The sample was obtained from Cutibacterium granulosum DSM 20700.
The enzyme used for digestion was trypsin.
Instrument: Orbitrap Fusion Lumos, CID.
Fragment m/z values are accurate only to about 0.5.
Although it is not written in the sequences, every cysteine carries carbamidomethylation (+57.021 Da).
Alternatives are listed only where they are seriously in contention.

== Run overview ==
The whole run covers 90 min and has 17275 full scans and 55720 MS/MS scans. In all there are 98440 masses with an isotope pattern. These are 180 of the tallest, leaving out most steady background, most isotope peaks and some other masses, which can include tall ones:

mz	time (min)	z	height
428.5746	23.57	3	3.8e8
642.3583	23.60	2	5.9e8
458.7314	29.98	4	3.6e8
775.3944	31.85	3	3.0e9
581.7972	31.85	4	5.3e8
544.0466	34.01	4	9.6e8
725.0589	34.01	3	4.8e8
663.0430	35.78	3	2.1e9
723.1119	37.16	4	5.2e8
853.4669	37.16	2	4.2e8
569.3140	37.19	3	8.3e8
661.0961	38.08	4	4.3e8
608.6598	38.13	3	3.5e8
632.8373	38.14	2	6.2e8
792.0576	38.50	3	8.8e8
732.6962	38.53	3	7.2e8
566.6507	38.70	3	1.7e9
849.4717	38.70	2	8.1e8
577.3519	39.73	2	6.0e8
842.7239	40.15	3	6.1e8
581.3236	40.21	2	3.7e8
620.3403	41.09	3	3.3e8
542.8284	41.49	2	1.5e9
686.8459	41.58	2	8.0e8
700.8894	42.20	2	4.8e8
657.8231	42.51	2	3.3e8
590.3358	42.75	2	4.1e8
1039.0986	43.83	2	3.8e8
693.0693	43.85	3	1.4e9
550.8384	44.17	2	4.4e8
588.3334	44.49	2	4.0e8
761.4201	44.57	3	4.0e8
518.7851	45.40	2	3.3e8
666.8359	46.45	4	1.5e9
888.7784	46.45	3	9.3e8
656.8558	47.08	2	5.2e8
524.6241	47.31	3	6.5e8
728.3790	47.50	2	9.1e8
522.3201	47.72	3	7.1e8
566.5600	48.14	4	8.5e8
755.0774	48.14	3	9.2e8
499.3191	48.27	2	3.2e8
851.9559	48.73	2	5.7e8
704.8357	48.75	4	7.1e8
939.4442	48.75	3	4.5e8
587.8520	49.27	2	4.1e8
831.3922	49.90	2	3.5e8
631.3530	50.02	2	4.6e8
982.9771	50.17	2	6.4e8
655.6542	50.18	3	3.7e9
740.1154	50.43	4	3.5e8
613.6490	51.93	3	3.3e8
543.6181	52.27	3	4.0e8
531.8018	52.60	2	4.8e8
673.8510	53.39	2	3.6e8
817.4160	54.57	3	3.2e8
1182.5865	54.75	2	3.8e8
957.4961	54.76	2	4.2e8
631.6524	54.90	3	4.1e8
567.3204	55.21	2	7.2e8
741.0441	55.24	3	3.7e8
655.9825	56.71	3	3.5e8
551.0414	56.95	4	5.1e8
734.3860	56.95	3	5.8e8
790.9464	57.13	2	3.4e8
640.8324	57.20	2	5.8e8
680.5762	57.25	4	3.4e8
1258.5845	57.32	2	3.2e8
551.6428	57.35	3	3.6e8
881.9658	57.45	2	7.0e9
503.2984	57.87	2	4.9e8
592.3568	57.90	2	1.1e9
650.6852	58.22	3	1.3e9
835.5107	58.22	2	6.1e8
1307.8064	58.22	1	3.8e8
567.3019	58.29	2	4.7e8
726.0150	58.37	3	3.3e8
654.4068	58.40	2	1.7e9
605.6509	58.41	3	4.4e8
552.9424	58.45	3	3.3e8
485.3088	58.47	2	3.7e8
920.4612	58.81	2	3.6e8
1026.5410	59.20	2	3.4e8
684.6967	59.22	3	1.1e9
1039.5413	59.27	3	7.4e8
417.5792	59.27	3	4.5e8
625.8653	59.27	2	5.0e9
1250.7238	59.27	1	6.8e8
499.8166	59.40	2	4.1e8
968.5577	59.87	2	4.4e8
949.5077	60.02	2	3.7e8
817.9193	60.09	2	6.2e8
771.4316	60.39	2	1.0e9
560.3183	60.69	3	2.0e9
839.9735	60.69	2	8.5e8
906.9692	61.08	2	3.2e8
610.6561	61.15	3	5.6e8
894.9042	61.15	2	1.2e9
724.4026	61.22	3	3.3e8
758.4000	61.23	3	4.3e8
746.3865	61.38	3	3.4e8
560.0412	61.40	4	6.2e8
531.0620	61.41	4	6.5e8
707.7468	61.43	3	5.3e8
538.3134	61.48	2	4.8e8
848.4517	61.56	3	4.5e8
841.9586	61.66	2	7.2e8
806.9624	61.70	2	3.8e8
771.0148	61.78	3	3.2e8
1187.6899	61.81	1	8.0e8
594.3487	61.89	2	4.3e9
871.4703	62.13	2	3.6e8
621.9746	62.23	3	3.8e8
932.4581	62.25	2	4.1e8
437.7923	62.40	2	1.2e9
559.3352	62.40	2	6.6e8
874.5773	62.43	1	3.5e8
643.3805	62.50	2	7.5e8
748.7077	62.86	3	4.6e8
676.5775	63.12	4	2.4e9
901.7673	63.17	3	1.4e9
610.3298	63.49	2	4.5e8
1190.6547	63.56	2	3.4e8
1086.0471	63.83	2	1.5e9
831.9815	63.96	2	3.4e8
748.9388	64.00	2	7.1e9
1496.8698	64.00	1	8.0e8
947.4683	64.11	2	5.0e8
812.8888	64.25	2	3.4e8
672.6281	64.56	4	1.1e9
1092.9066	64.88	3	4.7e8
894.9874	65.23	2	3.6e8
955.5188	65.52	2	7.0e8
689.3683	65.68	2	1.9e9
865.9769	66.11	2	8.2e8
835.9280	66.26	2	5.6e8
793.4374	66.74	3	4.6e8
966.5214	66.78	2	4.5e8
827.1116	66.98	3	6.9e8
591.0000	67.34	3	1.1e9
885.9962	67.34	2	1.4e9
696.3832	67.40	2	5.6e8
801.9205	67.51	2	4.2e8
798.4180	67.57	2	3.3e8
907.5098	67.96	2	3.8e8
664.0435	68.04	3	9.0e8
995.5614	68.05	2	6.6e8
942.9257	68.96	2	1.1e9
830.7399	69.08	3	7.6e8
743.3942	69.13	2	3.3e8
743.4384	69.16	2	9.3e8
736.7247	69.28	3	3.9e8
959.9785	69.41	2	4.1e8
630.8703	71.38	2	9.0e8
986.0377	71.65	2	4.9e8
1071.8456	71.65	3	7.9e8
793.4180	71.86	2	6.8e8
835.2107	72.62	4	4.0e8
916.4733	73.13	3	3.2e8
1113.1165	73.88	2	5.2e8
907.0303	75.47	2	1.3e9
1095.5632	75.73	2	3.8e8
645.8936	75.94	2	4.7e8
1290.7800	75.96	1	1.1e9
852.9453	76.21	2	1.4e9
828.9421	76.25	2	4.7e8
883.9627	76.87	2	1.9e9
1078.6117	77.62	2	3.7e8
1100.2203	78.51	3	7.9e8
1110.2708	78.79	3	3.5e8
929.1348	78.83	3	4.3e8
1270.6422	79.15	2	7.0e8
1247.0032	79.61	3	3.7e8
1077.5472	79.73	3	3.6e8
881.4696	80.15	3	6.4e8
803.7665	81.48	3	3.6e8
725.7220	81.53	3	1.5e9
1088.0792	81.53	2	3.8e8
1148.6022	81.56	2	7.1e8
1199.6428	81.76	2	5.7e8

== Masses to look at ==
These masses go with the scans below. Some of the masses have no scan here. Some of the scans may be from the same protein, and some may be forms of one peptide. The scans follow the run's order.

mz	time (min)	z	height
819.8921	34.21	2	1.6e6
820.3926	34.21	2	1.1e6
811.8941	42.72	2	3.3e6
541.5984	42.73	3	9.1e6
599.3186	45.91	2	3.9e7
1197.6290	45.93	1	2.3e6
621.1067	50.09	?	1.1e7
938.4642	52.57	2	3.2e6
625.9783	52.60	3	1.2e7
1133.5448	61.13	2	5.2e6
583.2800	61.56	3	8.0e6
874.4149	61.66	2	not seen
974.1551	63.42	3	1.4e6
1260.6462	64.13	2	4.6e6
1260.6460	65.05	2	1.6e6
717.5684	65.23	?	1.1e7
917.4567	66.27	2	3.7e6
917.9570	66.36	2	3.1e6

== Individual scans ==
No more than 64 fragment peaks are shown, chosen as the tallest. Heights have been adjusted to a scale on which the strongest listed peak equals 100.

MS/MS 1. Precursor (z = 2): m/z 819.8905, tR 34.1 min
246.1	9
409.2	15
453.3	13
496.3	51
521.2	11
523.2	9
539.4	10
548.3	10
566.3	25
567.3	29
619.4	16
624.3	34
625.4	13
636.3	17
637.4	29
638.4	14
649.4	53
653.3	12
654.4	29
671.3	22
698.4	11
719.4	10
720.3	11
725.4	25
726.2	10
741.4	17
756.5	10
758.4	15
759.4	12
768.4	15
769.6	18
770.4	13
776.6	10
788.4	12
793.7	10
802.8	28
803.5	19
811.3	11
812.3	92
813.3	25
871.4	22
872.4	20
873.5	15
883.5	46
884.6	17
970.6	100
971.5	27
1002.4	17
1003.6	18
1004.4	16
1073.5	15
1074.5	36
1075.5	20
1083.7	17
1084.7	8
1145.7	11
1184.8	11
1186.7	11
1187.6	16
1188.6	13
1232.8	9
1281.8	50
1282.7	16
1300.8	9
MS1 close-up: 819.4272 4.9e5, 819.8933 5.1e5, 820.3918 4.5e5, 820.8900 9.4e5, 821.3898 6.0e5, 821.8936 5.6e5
Fragment matches: 409.2 y3 | 496.3 y4 | 871.4 y9 | 1002.4 y10 | 1073.5 y11 | 1186.7 y12 | 769.6 y15^2 | 453.3 b4 | 566.3 b5 | 637.4 b6 | 768.4 b7 | 548.3 b5-18 | 619.4 b6-18 | 638.4 b6 M+1
Top hit: TTHILAMGGGGFSM(ox)SR (high, 90%)
From: Peptidase S51 (H641_06925, U1FAE4)

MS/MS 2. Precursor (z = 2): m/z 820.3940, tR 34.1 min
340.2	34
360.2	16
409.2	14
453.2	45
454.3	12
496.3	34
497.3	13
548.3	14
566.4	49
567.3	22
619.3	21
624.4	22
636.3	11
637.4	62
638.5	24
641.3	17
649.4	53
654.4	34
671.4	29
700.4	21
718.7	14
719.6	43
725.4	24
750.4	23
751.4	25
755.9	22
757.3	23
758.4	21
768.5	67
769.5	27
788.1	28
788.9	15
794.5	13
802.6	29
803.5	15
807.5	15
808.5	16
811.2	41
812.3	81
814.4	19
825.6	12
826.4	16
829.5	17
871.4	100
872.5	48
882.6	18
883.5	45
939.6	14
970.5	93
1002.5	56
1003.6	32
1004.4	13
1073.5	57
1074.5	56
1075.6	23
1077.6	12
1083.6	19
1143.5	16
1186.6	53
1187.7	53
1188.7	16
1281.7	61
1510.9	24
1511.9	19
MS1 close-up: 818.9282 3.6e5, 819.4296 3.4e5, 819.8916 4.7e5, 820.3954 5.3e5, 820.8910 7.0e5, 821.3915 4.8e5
Fragment matches: 409.2 y3 | 496.3 y4 | 700.4 y6 | 757.3 y7 | 814.4 y8 | 871.4 y9 | 1002.5 y10 | 1073.5 y11 | 1186.6 y12 | 340.2 b3 | 453.2 b4 | 566.4 b5 | 637.4 b6 | 768.5 b7 | 825.6 b8 | 882.6 b9 | 939.6 b10 | 1143.5 b12 | 548.3 b5-18 | 619.3 b6-18 | 750.4 b7-18 | 807.5 b8-18 | 811.2 prec-18^2 | 454.3 b4 M+1 | 497.3 y4 M+1 | 567.3 b5 M+1 | 638.5 b6 M+1 | 769.5 b7 M+1 | 872.5 y9 M+1 | 1003.6 y10 M+1
Top hit: TTHILAMGGGGFSM(ox)SR at M+1 (very high, 99%)
From: Peptidase S51 (H641_06925, U1FAE4)

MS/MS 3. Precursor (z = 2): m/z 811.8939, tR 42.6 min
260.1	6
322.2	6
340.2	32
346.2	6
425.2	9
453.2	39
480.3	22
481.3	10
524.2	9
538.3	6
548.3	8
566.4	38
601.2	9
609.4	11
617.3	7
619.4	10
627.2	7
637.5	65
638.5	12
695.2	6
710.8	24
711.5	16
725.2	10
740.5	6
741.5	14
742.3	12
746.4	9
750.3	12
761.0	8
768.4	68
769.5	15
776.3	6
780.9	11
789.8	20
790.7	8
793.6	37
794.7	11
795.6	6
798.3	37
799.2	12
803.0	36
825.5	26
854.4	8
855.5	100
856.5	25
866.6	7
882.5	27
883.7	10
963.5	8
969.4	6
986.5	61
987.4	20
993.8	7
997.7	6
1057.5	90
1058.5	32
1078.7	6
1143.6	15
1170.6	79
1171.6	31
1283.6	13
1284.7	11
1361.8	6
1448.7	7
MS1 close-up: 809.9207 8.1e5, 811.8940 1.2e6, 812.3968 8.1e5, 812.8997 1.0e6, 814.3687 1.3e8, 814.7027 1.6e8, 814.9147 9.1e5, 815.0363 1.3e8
Relative to scan 1, the neutral mass is about 15.99 Da lighter. Recurring here: that scan's b4, b5, b6 and b7. Moved by the same mass: that scan's y4 to 480.3, y9 to 855.5, y10 to 986.5, y11 to 1057.5, y12 to 1170.6.
Fragment matches: 480.3 y4 | 741.5 y7 | 798.3 y8 | 855.5 y9 | 986.5 y10 | 1057.5 y11 | 1170.6 y12 | 1283.6 y13 | 710.8 y14^2 | 340.2 b3 | 453.2 b4 | 566.4 b5 | 637.5 b6 | 768.4 b7 | 825.5 b8 | 882.5 b9 | 1143.6 b12 | 1361.8 b14 | 1448.7 b15 | 969.4 y10-17 | 322.2 b3-18 | 548.3 b5-18 | 619.4 b6-18 | 425.2 a4 | 538.3 a5 | 609.4 a6 | 740.5 a7 | 803.0 prec-18^2 | 481.3 y4 M+1 | 638.5 b6 M+1 | 769.5 b7 M+1 | 799.2 y8 M+1 | 856.5 y9 M+1 | 987.4 y10 M+1 | 1058.5 y11 M+1 | 1171.6 y12 M+1 | 1284.7 y13 M+1
Top hit: TTHILAMGGGGFSMSR (very high, 99%)
From: Peptidase S51 (H641_06925, U1FAE4)

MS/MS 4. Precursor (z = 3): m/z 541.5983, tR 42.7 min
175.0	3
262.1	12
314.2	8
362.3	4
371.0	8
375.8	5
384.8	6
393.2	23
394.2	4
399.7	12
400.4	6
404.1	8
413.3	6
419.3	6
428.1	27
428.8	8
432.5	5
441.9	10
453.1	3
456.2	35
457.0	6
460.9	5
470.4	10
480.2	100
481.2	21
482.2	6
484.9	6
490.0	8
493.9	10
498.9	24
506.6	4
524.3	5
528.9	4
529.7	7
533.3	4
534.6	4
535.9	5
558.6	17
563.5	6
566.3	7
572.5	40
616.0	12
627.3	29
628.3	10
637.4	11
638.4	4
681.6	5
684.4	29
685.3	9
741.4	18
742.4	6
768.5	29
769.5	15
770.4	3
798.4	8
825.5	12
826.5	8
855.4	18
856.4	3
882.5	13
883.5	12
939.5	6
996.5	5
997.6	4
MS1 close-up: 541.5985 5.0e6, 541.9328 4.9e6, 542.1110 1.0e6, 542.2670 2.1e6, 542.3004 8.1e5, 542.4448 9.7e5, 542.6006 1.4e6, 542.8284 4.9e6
Same neutral mass as scan 3, at another charge and at about the same time. The peaks in common include that scan's b6, b7, b8, b9, y4, y7, y8 and y9.
Fragment matches: 262.1 y2 | 393.2 y3 | 480.2 y4 | 627.3 y5 | 314.2 y5^2 | 684.4 y6 | 741.4 y7 | 798.4 y8 | 399.7 y8^2 | 855.4 y9 | 428.1 y9^2 | 493.9 y10^2 | 566.3 b5 | 637.4 b6 | 768.5 b7 | 384.8 b7^2 | 825.5 b8 | 413.3 b8^2 | 882.5 b9 | 441.9 b9^2 | 939.5 b10 | 470.4 b10^2 | 996.5 b11 | 498.9 b11^2 | 572.5 b12^2 | 616.0 b13^2 | 681.6 b14^2 | 394.2 y3 M+1 | 481.2 y4 M+1 | 628.3 y5 M+1 | 638.4 b6 M+1 | 685.3 y6 M+1 | 742.4 y7 M+1 | 769.5 b7 M+1 | 856.4 y9 M+1 | 997.6 b11 M+1
Top hit: TTHILAMGGGGFSMSR (very high, 99%)
From: Peptidase S51 (H641_06925, U1FAE4)

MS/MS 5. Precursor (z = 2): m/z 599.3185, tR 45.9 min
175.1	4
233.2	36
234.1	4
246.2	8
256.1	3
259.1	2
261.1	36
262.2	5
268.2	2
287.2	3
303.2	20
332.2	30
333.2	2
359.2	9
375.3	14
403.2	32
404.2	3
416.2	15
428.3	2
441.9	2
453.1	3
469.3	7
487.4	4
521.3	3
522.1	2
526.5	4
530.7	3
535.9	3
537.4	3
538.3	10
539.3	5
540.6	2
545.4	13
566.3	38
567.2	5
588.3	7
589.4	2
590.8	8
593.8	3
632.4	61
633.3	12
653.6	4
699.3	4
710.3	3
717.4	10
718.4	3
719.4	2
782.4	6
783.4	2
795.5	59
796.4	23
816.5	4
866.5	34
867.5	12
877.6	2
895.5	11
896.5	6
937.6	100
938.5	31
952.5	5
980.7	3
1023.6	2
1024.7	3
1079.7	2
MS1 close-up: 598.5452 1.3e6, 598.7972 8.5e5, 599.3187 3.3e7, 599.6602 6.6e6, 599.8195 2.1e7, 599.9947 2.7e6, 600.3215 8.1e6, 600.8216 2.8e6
Fragment matches: 175.1 y1 | 246.2 y2 | 303.2 y3 | 416.2 y4 | 545.4 y5 | 632.4 y6 | 795.5 y7 | 866.5 y8 | 937.6 y9 | 469.3 y9^2 | 261.1 b2 | 332.2 b3 | 403.2 b4 | 566.3 b5 | 782.4 b7 | 895.5 b8 | 952.5 b9 | 1023.6 b10 | 877.6 b8-18 | 233.2 a2 | 375.3 a4 | 538.3 a5 | 404.2 b4 M+1 | 567.2 b5 M+1 | 633.3 y6 M+1 | 783.4 b7 M+1 | 796.4 y7 M+1 | 867.5 y8 M+1 | 896.5 b8 M+1 | 938.5 y9 M+1
Top hit: FLAAYSELGAR (very high, 99%)
From: Peptidase S51 (H641_06925, U1FAE4)

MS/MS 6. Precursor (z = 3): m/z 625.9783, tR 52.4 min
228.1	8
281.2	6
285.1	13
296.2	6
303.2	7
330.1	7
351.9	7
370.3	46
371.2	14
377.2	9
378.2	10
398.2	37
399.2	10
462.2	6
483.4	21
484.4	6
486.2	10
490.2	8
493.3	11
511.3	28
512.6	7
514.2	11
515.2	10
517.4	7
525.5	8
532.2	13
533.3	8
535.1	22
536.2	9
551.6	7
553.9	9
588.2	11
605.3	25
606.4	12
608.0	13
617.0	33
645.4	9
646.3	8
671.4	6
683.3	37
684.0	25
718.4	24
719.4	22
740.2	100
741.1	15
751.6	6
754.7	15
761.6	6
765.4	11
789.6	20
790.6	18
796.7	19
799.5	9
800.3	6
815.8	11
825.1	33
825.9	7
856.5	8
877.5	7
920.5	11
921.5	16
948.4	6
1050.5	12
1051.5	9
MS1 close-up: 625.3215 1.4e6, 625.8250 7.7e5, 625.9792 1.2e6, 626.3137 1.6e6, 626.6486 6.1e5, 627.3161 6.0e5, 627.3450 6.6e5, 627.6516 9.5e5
Fragment matches: 303.2 y2 | 351.9 y5^2 | 799.5 y6 | 553.9 y8^2 | 740.2 y12^2 | 796.7 y13^2 | 825.1 y14^2 | 228.1 b3 | 285.1 b4 | 398.2 b5 | 511.3 b6 | 617.0 y10-18^2 | 493.3 b6-18 | 856.5 b16-18^2 | 483.4 a6 | 683.3 b8 or y11^2 | 399.2 b5 M+1
Top hit: GGLGLLDGSFCPHFDRK (very high, 99%)
From: Peptidase S51 (H641_06925, U1FAE4)

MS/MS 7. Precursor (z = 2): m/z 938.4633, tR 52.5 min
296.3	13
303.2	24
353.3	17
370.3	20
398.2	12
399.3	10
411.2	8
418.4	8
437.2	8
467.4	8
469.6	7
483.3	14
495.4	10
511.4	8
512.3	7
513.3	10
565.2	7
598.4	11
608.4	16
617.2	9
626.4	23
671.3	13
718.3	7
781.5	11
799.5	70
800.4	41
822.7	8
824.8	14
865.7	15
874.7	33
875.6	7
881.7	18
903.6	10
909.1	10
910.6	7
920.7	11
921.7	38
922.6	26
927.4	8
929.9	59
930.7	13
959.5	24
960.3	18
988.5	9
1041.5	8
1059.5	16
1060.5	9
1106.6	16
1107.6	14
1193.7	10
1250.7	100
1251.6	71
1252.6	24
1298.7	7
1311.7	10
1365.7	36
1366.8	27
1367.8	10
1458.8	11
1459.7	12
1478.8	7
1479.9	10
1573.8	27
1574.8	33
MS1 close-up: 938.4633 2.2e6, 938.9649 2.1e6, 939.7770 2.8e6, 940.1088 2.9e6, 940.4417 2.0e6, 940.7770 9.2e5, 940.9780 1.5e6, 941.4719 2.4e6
Same neutral mass as scan 6, in a different charge state and at about the same time. The peaks in common include scan 6's b5, b6, y2 and y6.
Fragment matches: 303.2 y2 | 418.4 y3 | 565.2 y4 | 799.5 y6 | 959.5 y7 | 1106.6 y8 | 1193.7 y9 | 1250.7 y10 | 1365.7 y11 | 1478.8 y12 | 881.7 y15^2 | 398.2 b5 | 511.4 b6 | 626.4 b7 | 1311.7 b13 | 1458.8 b14 | 1573.8 b15 | 781.5 y6-18 | 1574.8 y13-17 | 608.4 b7-18 | 1059.5 b11-18 | 370.3 a5 | 483.3 a6 | 598.4 a7 | 929.9 prec-18^2 | 800.4 y6 M+1 | 960.3 y7 M+1 | 1060.5 b11-18 M+1 | 1107.6 y8 M+1 | 1251.6 y10 M+1 | 1366.8 y11 M+1 | 1459.7 b14 M+1
Top hit: GGLGLLDGSFCPHFDRK (very high, 99%)
From: Peptidase S51 (H641_06925, U1FAE4)

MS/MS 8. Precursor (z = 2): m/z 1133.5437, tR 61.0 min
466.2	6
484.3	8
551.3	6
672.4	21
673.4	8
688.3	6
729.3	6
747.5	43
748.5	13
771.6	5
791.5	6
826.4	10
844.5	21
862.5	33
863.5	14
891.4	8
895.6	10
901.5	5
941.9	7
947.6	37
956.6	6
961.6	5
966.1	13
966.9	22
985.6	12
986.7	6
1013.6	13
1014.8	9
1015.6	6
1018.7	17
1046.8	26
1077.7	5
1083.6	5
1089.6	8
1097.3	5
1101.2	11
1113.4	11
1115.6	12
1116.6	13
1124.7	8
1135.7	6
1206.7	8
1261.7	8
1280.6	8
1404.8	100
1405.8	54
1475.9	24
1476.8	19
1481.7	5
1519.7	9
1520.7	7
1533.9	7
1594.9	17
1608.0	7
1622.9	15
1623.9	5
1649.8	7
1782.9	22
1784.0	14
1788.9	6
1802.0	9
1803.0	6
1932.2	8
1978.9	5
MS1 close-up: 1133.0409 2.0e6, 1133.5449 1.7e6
Fragment matches: 551.3 y4 | 747.5 y6 | 1135.7 y10 | 1206.7 y11 | 1404.8 y13 | 1475.9 y14 | 1622.9 y15 | 1782.9 y16 | 1046.8 y19^2 | 484.3 b5 | 791.5 b7 | 1519.7 b15 | 466.2 b5-18 | 1261.7 a13 | 844.5 b8-18 or y7-18 | 862.5 y7 or b8 | 1124.7 prec-18^2 | 748.5 y6 M+1 | 1405.8 y13 M+1 | 1476.8 y14 M+1 | 1520.7 b15 M+1 | 1623.9 y15 M+1 | 1784.0 y16 M+1
Top hit: SSPLVCFAPTASADDPVYVNR (very high, 99%)
From: Peptidase S51 (H641_06925, U1FAE4)

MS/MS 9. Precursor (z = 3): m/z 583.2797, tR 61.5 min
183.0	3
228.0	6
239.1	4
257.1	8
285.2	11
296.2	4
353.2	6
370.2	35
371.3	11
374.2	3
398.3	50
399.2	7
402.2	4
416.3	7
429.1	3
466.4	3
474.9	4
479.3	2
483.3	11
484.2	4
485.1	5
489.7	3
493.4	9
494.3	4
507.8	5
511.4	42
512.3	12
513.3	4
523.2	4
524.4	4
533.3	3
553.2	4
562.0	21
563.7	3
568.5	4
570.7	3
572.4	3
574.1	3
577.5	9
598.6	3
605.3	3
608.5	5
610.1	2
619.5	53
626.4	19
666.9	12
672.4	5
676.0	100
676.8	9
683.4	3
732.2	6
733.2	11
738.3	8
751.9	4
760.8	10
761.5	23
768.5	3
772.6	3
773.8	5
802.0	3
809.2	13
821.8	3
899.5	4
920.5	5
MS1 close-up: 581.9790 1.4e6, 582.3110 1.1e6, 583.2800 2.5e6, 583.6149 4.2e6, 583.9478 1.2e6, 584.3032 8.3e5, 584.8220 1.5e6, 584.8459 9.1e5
Compared with scan 7, this peptide measures about 128.09 Da lighter. Recurring here: that scan's b5, b6 and b7.
Fragment matches: 533.3 y8^2 | 562.0 y9^2 | 619.5 y10^2 | 676.0 y11^2 | 760.8 y13^2 | 285.2 b4 | 398.3 b5 | 511.4 b6 | 626.4 b7 | 683.4 b8 | 666.9 y11-18^2 | 493.4 b6-18 | 899.5 b10-18 | 370.2 a5 | 577.5 prec-18^3 | 399.2 b5 M+1 | 512.3 b6 M+1
Top hit: GGLGLLDGSFCPHFDR (very high, 99%)
From: Peptidase S51 (H641_06925, U1FAE4)

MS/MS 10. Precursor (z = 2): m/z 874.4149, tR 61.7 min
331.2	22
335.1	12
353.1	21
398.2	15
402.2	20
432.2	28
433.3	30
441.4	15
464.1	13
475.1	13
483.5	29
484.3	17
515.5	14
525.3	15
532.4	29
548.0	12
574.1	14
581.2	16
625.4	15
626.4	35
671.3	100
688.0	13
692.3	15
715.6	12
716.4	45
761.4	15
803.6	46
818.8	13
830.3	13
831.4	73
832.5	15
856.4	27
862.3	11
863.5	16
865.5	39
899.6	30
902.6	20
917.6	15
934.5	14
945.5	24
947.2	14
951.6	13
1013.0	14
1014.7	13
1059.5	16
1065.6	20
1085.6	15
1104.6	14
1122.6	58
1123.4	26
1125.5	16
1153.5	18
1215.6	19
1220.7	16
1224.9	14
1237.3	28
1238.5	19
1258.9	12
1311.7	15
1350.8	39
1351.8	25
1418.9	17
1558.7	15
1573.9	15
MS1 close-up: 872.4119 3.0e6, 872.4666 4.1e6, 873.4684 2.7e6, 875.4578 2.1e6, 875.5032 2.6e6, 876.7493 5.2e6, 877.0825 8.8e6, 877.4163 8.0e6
Relative to scan 7, this peptide measures about 128.10 Da lighter. Shared peaks include scan 7's b5, b7, b13 and b15. Shifted by that mass: that scan's y6 to 671.3 (y5 here), y7 to 831.4 (y6 here), y9 to 1065.6 (y8 here), y10 to 1122.6 (y9 here), y12 to 1350.8 (y11 here).
Fragment matches: 671.3 y5 | 831.4 y6 | 1065.6 y8 | 1122.6 y9 | 1350.8 y11 | 398.2 b5 | 626.4 b7 | 917.6 b10 | 1311.7 b13 | 1573.9 b15 | 1104.6 y9-18 | 899.6 b10-18 | 1059.5 b11-18 | 483.5 a6 | 865.5 prec-18^2 | 832.5 y6 M+1 | 1123.4 y9 M+1 | 1351.8 y11 M+1
Top hit: GGLGLLDGSFCPHFDR (very high, 99%)
From: Peptidase S51 (H641_06925, U1FAE4)

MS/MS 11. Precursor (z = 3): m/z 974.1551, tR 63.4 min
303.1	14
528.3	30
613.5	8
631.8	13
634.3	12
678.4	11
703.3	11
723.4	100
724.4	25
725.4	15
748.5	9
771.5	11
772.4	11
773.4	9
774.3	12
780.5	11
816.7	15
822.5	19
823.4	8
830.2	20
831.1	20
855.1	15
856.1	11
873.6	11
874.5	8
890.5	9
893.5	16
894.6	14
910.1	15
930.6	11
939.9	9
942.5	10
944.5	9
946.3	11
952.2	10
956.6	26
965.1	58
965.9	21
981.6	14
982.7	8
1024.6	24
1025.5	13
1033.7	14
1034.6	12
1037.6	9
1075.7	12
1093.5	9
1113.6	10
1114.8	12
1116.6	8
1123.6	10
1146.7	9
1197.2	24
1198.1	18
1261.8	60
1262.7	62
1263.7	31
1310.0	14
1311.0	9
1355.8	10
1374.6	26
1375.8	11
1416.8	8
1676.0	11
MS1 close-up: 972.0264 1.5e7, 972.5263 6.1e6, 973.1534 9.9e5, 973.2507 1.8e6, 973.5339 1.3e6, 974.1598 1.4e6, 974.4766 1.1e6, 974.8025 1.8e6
Fragment matches: 703.3 y7 | 873.6 y9 | 1093.5 y11 | 1261.8 y13 | 1374.6 y14 | 774.3 b15^2 | 1024.6 b20^2 | 1116.6 b10-17
Top hit: EN(deam)RAEVYAQAVASGVLPAGYAVDDGAAVR (low, 40%); or ENRAEVYAQ(deam)AVASGVLPAGYAVDDGAAVR (very low, 25%)
The doubt is over which residue is modified.
From: Peptidase S51 (H641_06925, U1FAE4), if the peptide is right

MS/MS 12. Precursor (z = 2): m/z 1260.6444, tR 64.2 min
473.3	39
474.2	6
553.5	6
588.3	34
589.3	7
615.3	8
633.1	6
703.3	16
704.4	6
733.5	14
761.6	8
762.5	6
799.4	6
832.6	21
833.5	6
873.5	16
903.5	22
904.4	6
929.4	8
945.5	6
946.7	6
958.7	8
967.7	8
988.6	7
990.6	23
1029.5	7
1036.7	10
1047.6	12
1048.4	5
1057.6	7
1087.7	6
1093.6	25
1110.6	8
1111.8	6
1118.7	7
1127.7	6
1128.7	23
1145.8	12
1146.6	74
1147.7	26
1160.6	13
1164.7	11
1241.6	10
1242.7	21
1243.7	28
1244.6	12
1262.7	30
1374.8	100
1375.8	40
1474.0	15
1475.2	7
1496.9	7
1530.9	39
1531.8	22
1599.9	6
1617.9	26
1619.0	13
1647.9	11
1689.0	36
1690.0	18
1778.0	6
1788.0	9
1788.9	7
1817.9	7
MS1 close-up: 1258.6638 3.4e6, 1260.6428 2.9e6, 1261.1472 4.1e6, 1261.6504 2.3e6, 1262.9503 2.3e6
Fragment matches: 473.3 y5 | 588.3 y6 | 703.3 y7 | 873.5 y9 | 1036.7 y10 | 1093.6 y11 | 1164.7 y12 | 1374.8 y14 | 1474.0 y15 | 1530.9 y16 | 1617.9 y17 | 1689.0 y18 | 1788.0 y19 | 1160.6 y24^2 | 733.5 b7 | 832.6 b8 | 903.5 b9 | 990.6 b10 | 1047.6 b11 | 1146.6 b12 | 1647.9 b17 | 1817.9 b19 | 1243.7 y13-18 | 1599.9 y17-18 | 1029.5 b11-18 | 1128.7 b12-18 | 1242.7 b13-17 | 1118.7 a12 | 474.2 y5 M+1 | 589.3 y6 M+1 | 704.4 y7 M+1 | 833.5 b8 M+1 | 904.4 b9 M+1 | 1048.4 b11 M+1 | 1147.7 b12 M+1 | 1244.6 y13-18 M+1 | 1375.8 y14 M+1 | 1531.8 y16 M+1 | 1619.0 y17 M+1 | 1690.0 y18 M+1 | 1788.9 y19 M+1
Top hit: AEVYAQAVASGVLPAGYAVDDGAAVR (very high, 99%)
From: Peptidase S51 (H641_06925, U1FAE4)

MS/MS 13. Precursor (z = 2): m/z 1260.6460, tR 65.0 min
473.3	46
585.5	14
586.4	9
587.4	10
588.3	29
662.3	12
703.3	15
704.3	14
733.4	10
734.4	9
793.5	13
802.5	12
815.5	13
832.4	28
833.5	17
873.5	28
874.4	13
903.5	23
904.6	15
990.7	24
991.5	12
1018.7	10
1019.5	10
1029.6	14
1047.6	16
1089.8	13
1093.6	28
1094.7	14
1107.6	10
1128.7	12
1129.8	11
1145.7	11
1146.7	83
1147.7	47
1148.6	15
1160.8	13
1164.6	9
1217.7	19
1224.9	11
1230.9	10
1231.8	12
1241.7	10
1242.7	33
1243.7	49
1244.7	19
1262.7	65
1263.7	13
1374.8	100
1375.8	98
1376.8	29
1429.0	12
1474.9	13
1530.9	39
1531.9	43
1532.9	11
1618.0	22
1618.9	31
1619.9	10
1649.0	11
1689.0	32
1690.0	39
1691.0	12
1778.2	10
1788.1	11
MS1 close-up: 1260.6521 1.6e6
The same precursor as scan 12. Shared peaks include scan 12's y11, y12, y14, y16, y17, y18, y19 and y24^2.
Fragment matches: 473.3 y5 | 588.3 y6 | 703.3 y7 | 802.5 y8 | 873.5 y9 | 1093.6 y11 | 1164.6 y12 | 1374.8 y14 | 1530.9 y16 | 1618.0 y17 | 1689.0 y18 | 1788.1 y19 | 1160.8 y24^2 | 662.3 b6 | 733.4 b7 | 832.4 b8 | 903.5 b9 | 990.7 b10 | 1047.6 b11 | 1146.7 b12 | 815.5 b8-17 | 1029.6 b11-18 | 1128.7 b12-18 | 1241.7 b13-18 | 1242.7 b13-17 | 1231.8 a13 | 1019.5 y10-17 or a11 | 833.5 b8 M+1 | 874.4 y9 M+1 | 904.6 b9 M+1 | 991.5 b10 M+1 | 1094.7 y11 M+1 | 1147.7 b12 M+1 | 1375.8 y14 M+1 | 1531.9 y16 M+1 | 1690.0 y18 M+1
Top hit: AEVYAQAVASGVLPAGYAVDDGAAVR (very high, 99%)
From: Peptidase S51 (H641_06925, U1FAE4)

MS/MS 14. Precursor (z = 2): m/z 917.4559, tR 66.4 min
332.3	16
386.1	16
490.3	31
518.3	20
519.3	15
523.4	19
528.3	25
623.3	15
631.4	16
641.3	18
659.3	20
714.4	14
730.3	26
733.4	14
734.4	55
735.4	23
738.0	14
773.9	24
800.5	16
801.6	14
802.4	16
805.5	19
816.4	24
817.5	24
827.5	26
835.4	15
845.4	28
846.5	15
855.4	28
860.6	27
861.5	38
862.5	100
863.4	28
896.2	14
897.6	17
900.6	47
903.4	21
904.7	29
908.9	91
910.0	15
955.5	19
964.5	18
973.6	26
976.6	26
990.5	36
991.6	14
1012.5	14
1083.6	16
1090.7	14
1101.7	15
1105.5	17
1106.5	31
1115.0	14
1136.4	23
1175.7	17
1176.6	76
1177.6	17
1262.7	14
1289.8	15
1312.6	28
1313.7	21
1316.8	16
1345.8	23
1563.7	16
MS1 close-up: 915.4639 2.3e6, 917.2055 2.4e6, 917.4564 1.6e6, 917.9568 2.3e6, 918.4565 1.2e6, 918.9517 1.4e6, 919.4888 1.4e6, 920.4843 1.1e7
Fragment matches: 490.3 y4 | 733.4 y6 | 861.5 y8 | 1175.7 y10 | 332.3 b3 | 659.3 b6 | 845.4 b7 | 973.6 b8 | 1101.7 b10 | 386.1 y3-17 | 528.3 b5-18 | 641.3 b6-18 | 827.5 b7-18 | 955.5 b8-18 | 1012.5 b9-18 | 1083.6 b10-18 | 518.3 a5 | 631.4 a6 | 908.9 prec-18^2 | 846.5 b7 M+1
Top hit: TMVLTLWQGANESVER (high, 90%)
From: Peptidase S51 (H641_06925, U1FAE4)

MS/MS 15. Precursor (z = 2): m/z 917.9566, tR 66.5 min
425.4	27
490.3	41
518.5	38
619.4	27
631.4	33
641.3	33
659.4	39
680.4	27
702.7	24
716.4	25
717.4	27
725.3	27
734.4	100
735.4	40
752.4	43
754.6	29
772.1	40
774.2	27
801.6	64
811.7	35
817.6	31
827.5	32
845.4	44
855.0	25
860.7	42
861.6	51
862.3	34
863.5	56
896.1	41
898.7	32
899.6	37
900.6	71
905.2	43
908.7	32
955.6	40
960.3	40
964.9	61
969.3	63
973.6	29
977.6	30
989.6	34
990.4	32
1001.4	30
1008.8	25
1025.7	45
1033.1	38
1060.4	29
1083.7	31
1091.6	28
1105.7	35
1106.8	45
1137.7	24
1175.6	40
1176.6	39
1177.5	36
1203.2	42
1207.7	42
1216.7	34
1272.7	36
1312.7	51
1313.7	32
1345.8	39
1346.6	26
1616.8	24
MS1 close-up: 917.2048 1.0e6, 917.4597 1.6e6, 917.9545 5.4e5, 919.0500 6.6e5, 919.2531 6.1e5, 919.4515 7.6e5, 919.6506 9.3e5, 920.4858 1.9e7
Against scan 14, the neutral mass is about 1.00 Da heavier. Recurring here: that scan's b6, b8 and y4.
Fragment matches: 490.3 y4 | 619.4 y5 | 734.4 y6 | 752.4 y13^2 | 659.4 b6 | 973.6 b8 | 1216.7 b11 | 1345.8 b12 | 716.4 y6-18 | 717.4 y6-17 | 827.5 b7-18 | 955.6 b8-18 | 908.7 prec-18^2 | 735.4 y6 M+1
Top hit: TMVLTLWQGAN(deam)ESVER (very high, 99%)
From: Peptidase S51 (H641_06925, U1FAE4)

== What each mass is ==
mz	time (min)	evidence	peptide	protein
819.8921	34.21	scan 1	TTHILAMGGGGFSM(ox)SR	Peptidase S51 (U1FAE4)
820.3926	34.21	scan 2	TTHILAMGGGGFSM(ox)SR at M+1	Peptidase S51 (U1FAE4)
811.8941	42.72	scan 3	TTHILAMGGGGFSMSR	Peptidase S51 (U1FAE4)
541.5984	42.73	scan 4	TTHILAMGGGGFSMSR	Peptidase S51 (U1FAE4)
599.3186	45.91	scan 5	FLAAYSELGAR	Peptidase S51 (U1FAE4)
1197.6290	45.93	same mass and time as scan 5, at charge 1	FLAAYSELGAR	Peptidase S51 (U1FAE4)
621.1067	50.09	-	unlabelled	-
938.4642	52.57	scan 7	GGLGLLDGSFCPHFDRK	Peptidase S51 (U1FAE4)
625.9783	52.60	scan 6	GGLGLLDGSFCPHFDRK	Peptidase S51 (U1FAE4)
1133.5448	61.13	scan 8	SSPLVCFAPTASADDPVYVNR	Peptidase S51 (U1FAE4)
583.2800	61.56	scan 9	GGLGLLDGSFCPHFDR	Peptidase S51 (U1FAE4)
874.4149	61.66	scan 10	GGLGLLDGSFCPHFDR	Peptidase S51 (U1FAE4)
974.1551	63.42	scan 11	EN(deam)RAEVYAQAVASGVLPAGYAVDDGAAVR (only a guess)	Peptidase S51 (U1FAE4), if the peptide is right
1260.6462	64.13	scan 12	AEVYAQAVASGVLPAGYAVDDGAAVR	Peptidase S51 (U1FAE4)
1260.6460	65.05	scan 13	AEVYAQAVASGVLPAGYAVDDGAAVR	Peptidase S51 (U1FAE4)
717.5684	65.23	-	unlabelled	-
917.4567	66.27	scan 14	TMVLTLWQGANESVER	Peptidase S51 (U1FAE4)
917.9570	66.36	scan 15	TMVLTLWQGAN(deam)ESVER	Peptidase S51 (U1FAE4)

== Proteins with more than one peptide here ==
- Scans 1, 2, 3, 4, 5, 6, 7, 8, 9, 10, 12, 13, 14 and 15: 7 peptides of Peptidase S51 (H641_06925, U1FAE4). These scans cover residues 2-17, 35-82, 151-167 and 171-196 of its 238 residues. Scan 11 may belong here too.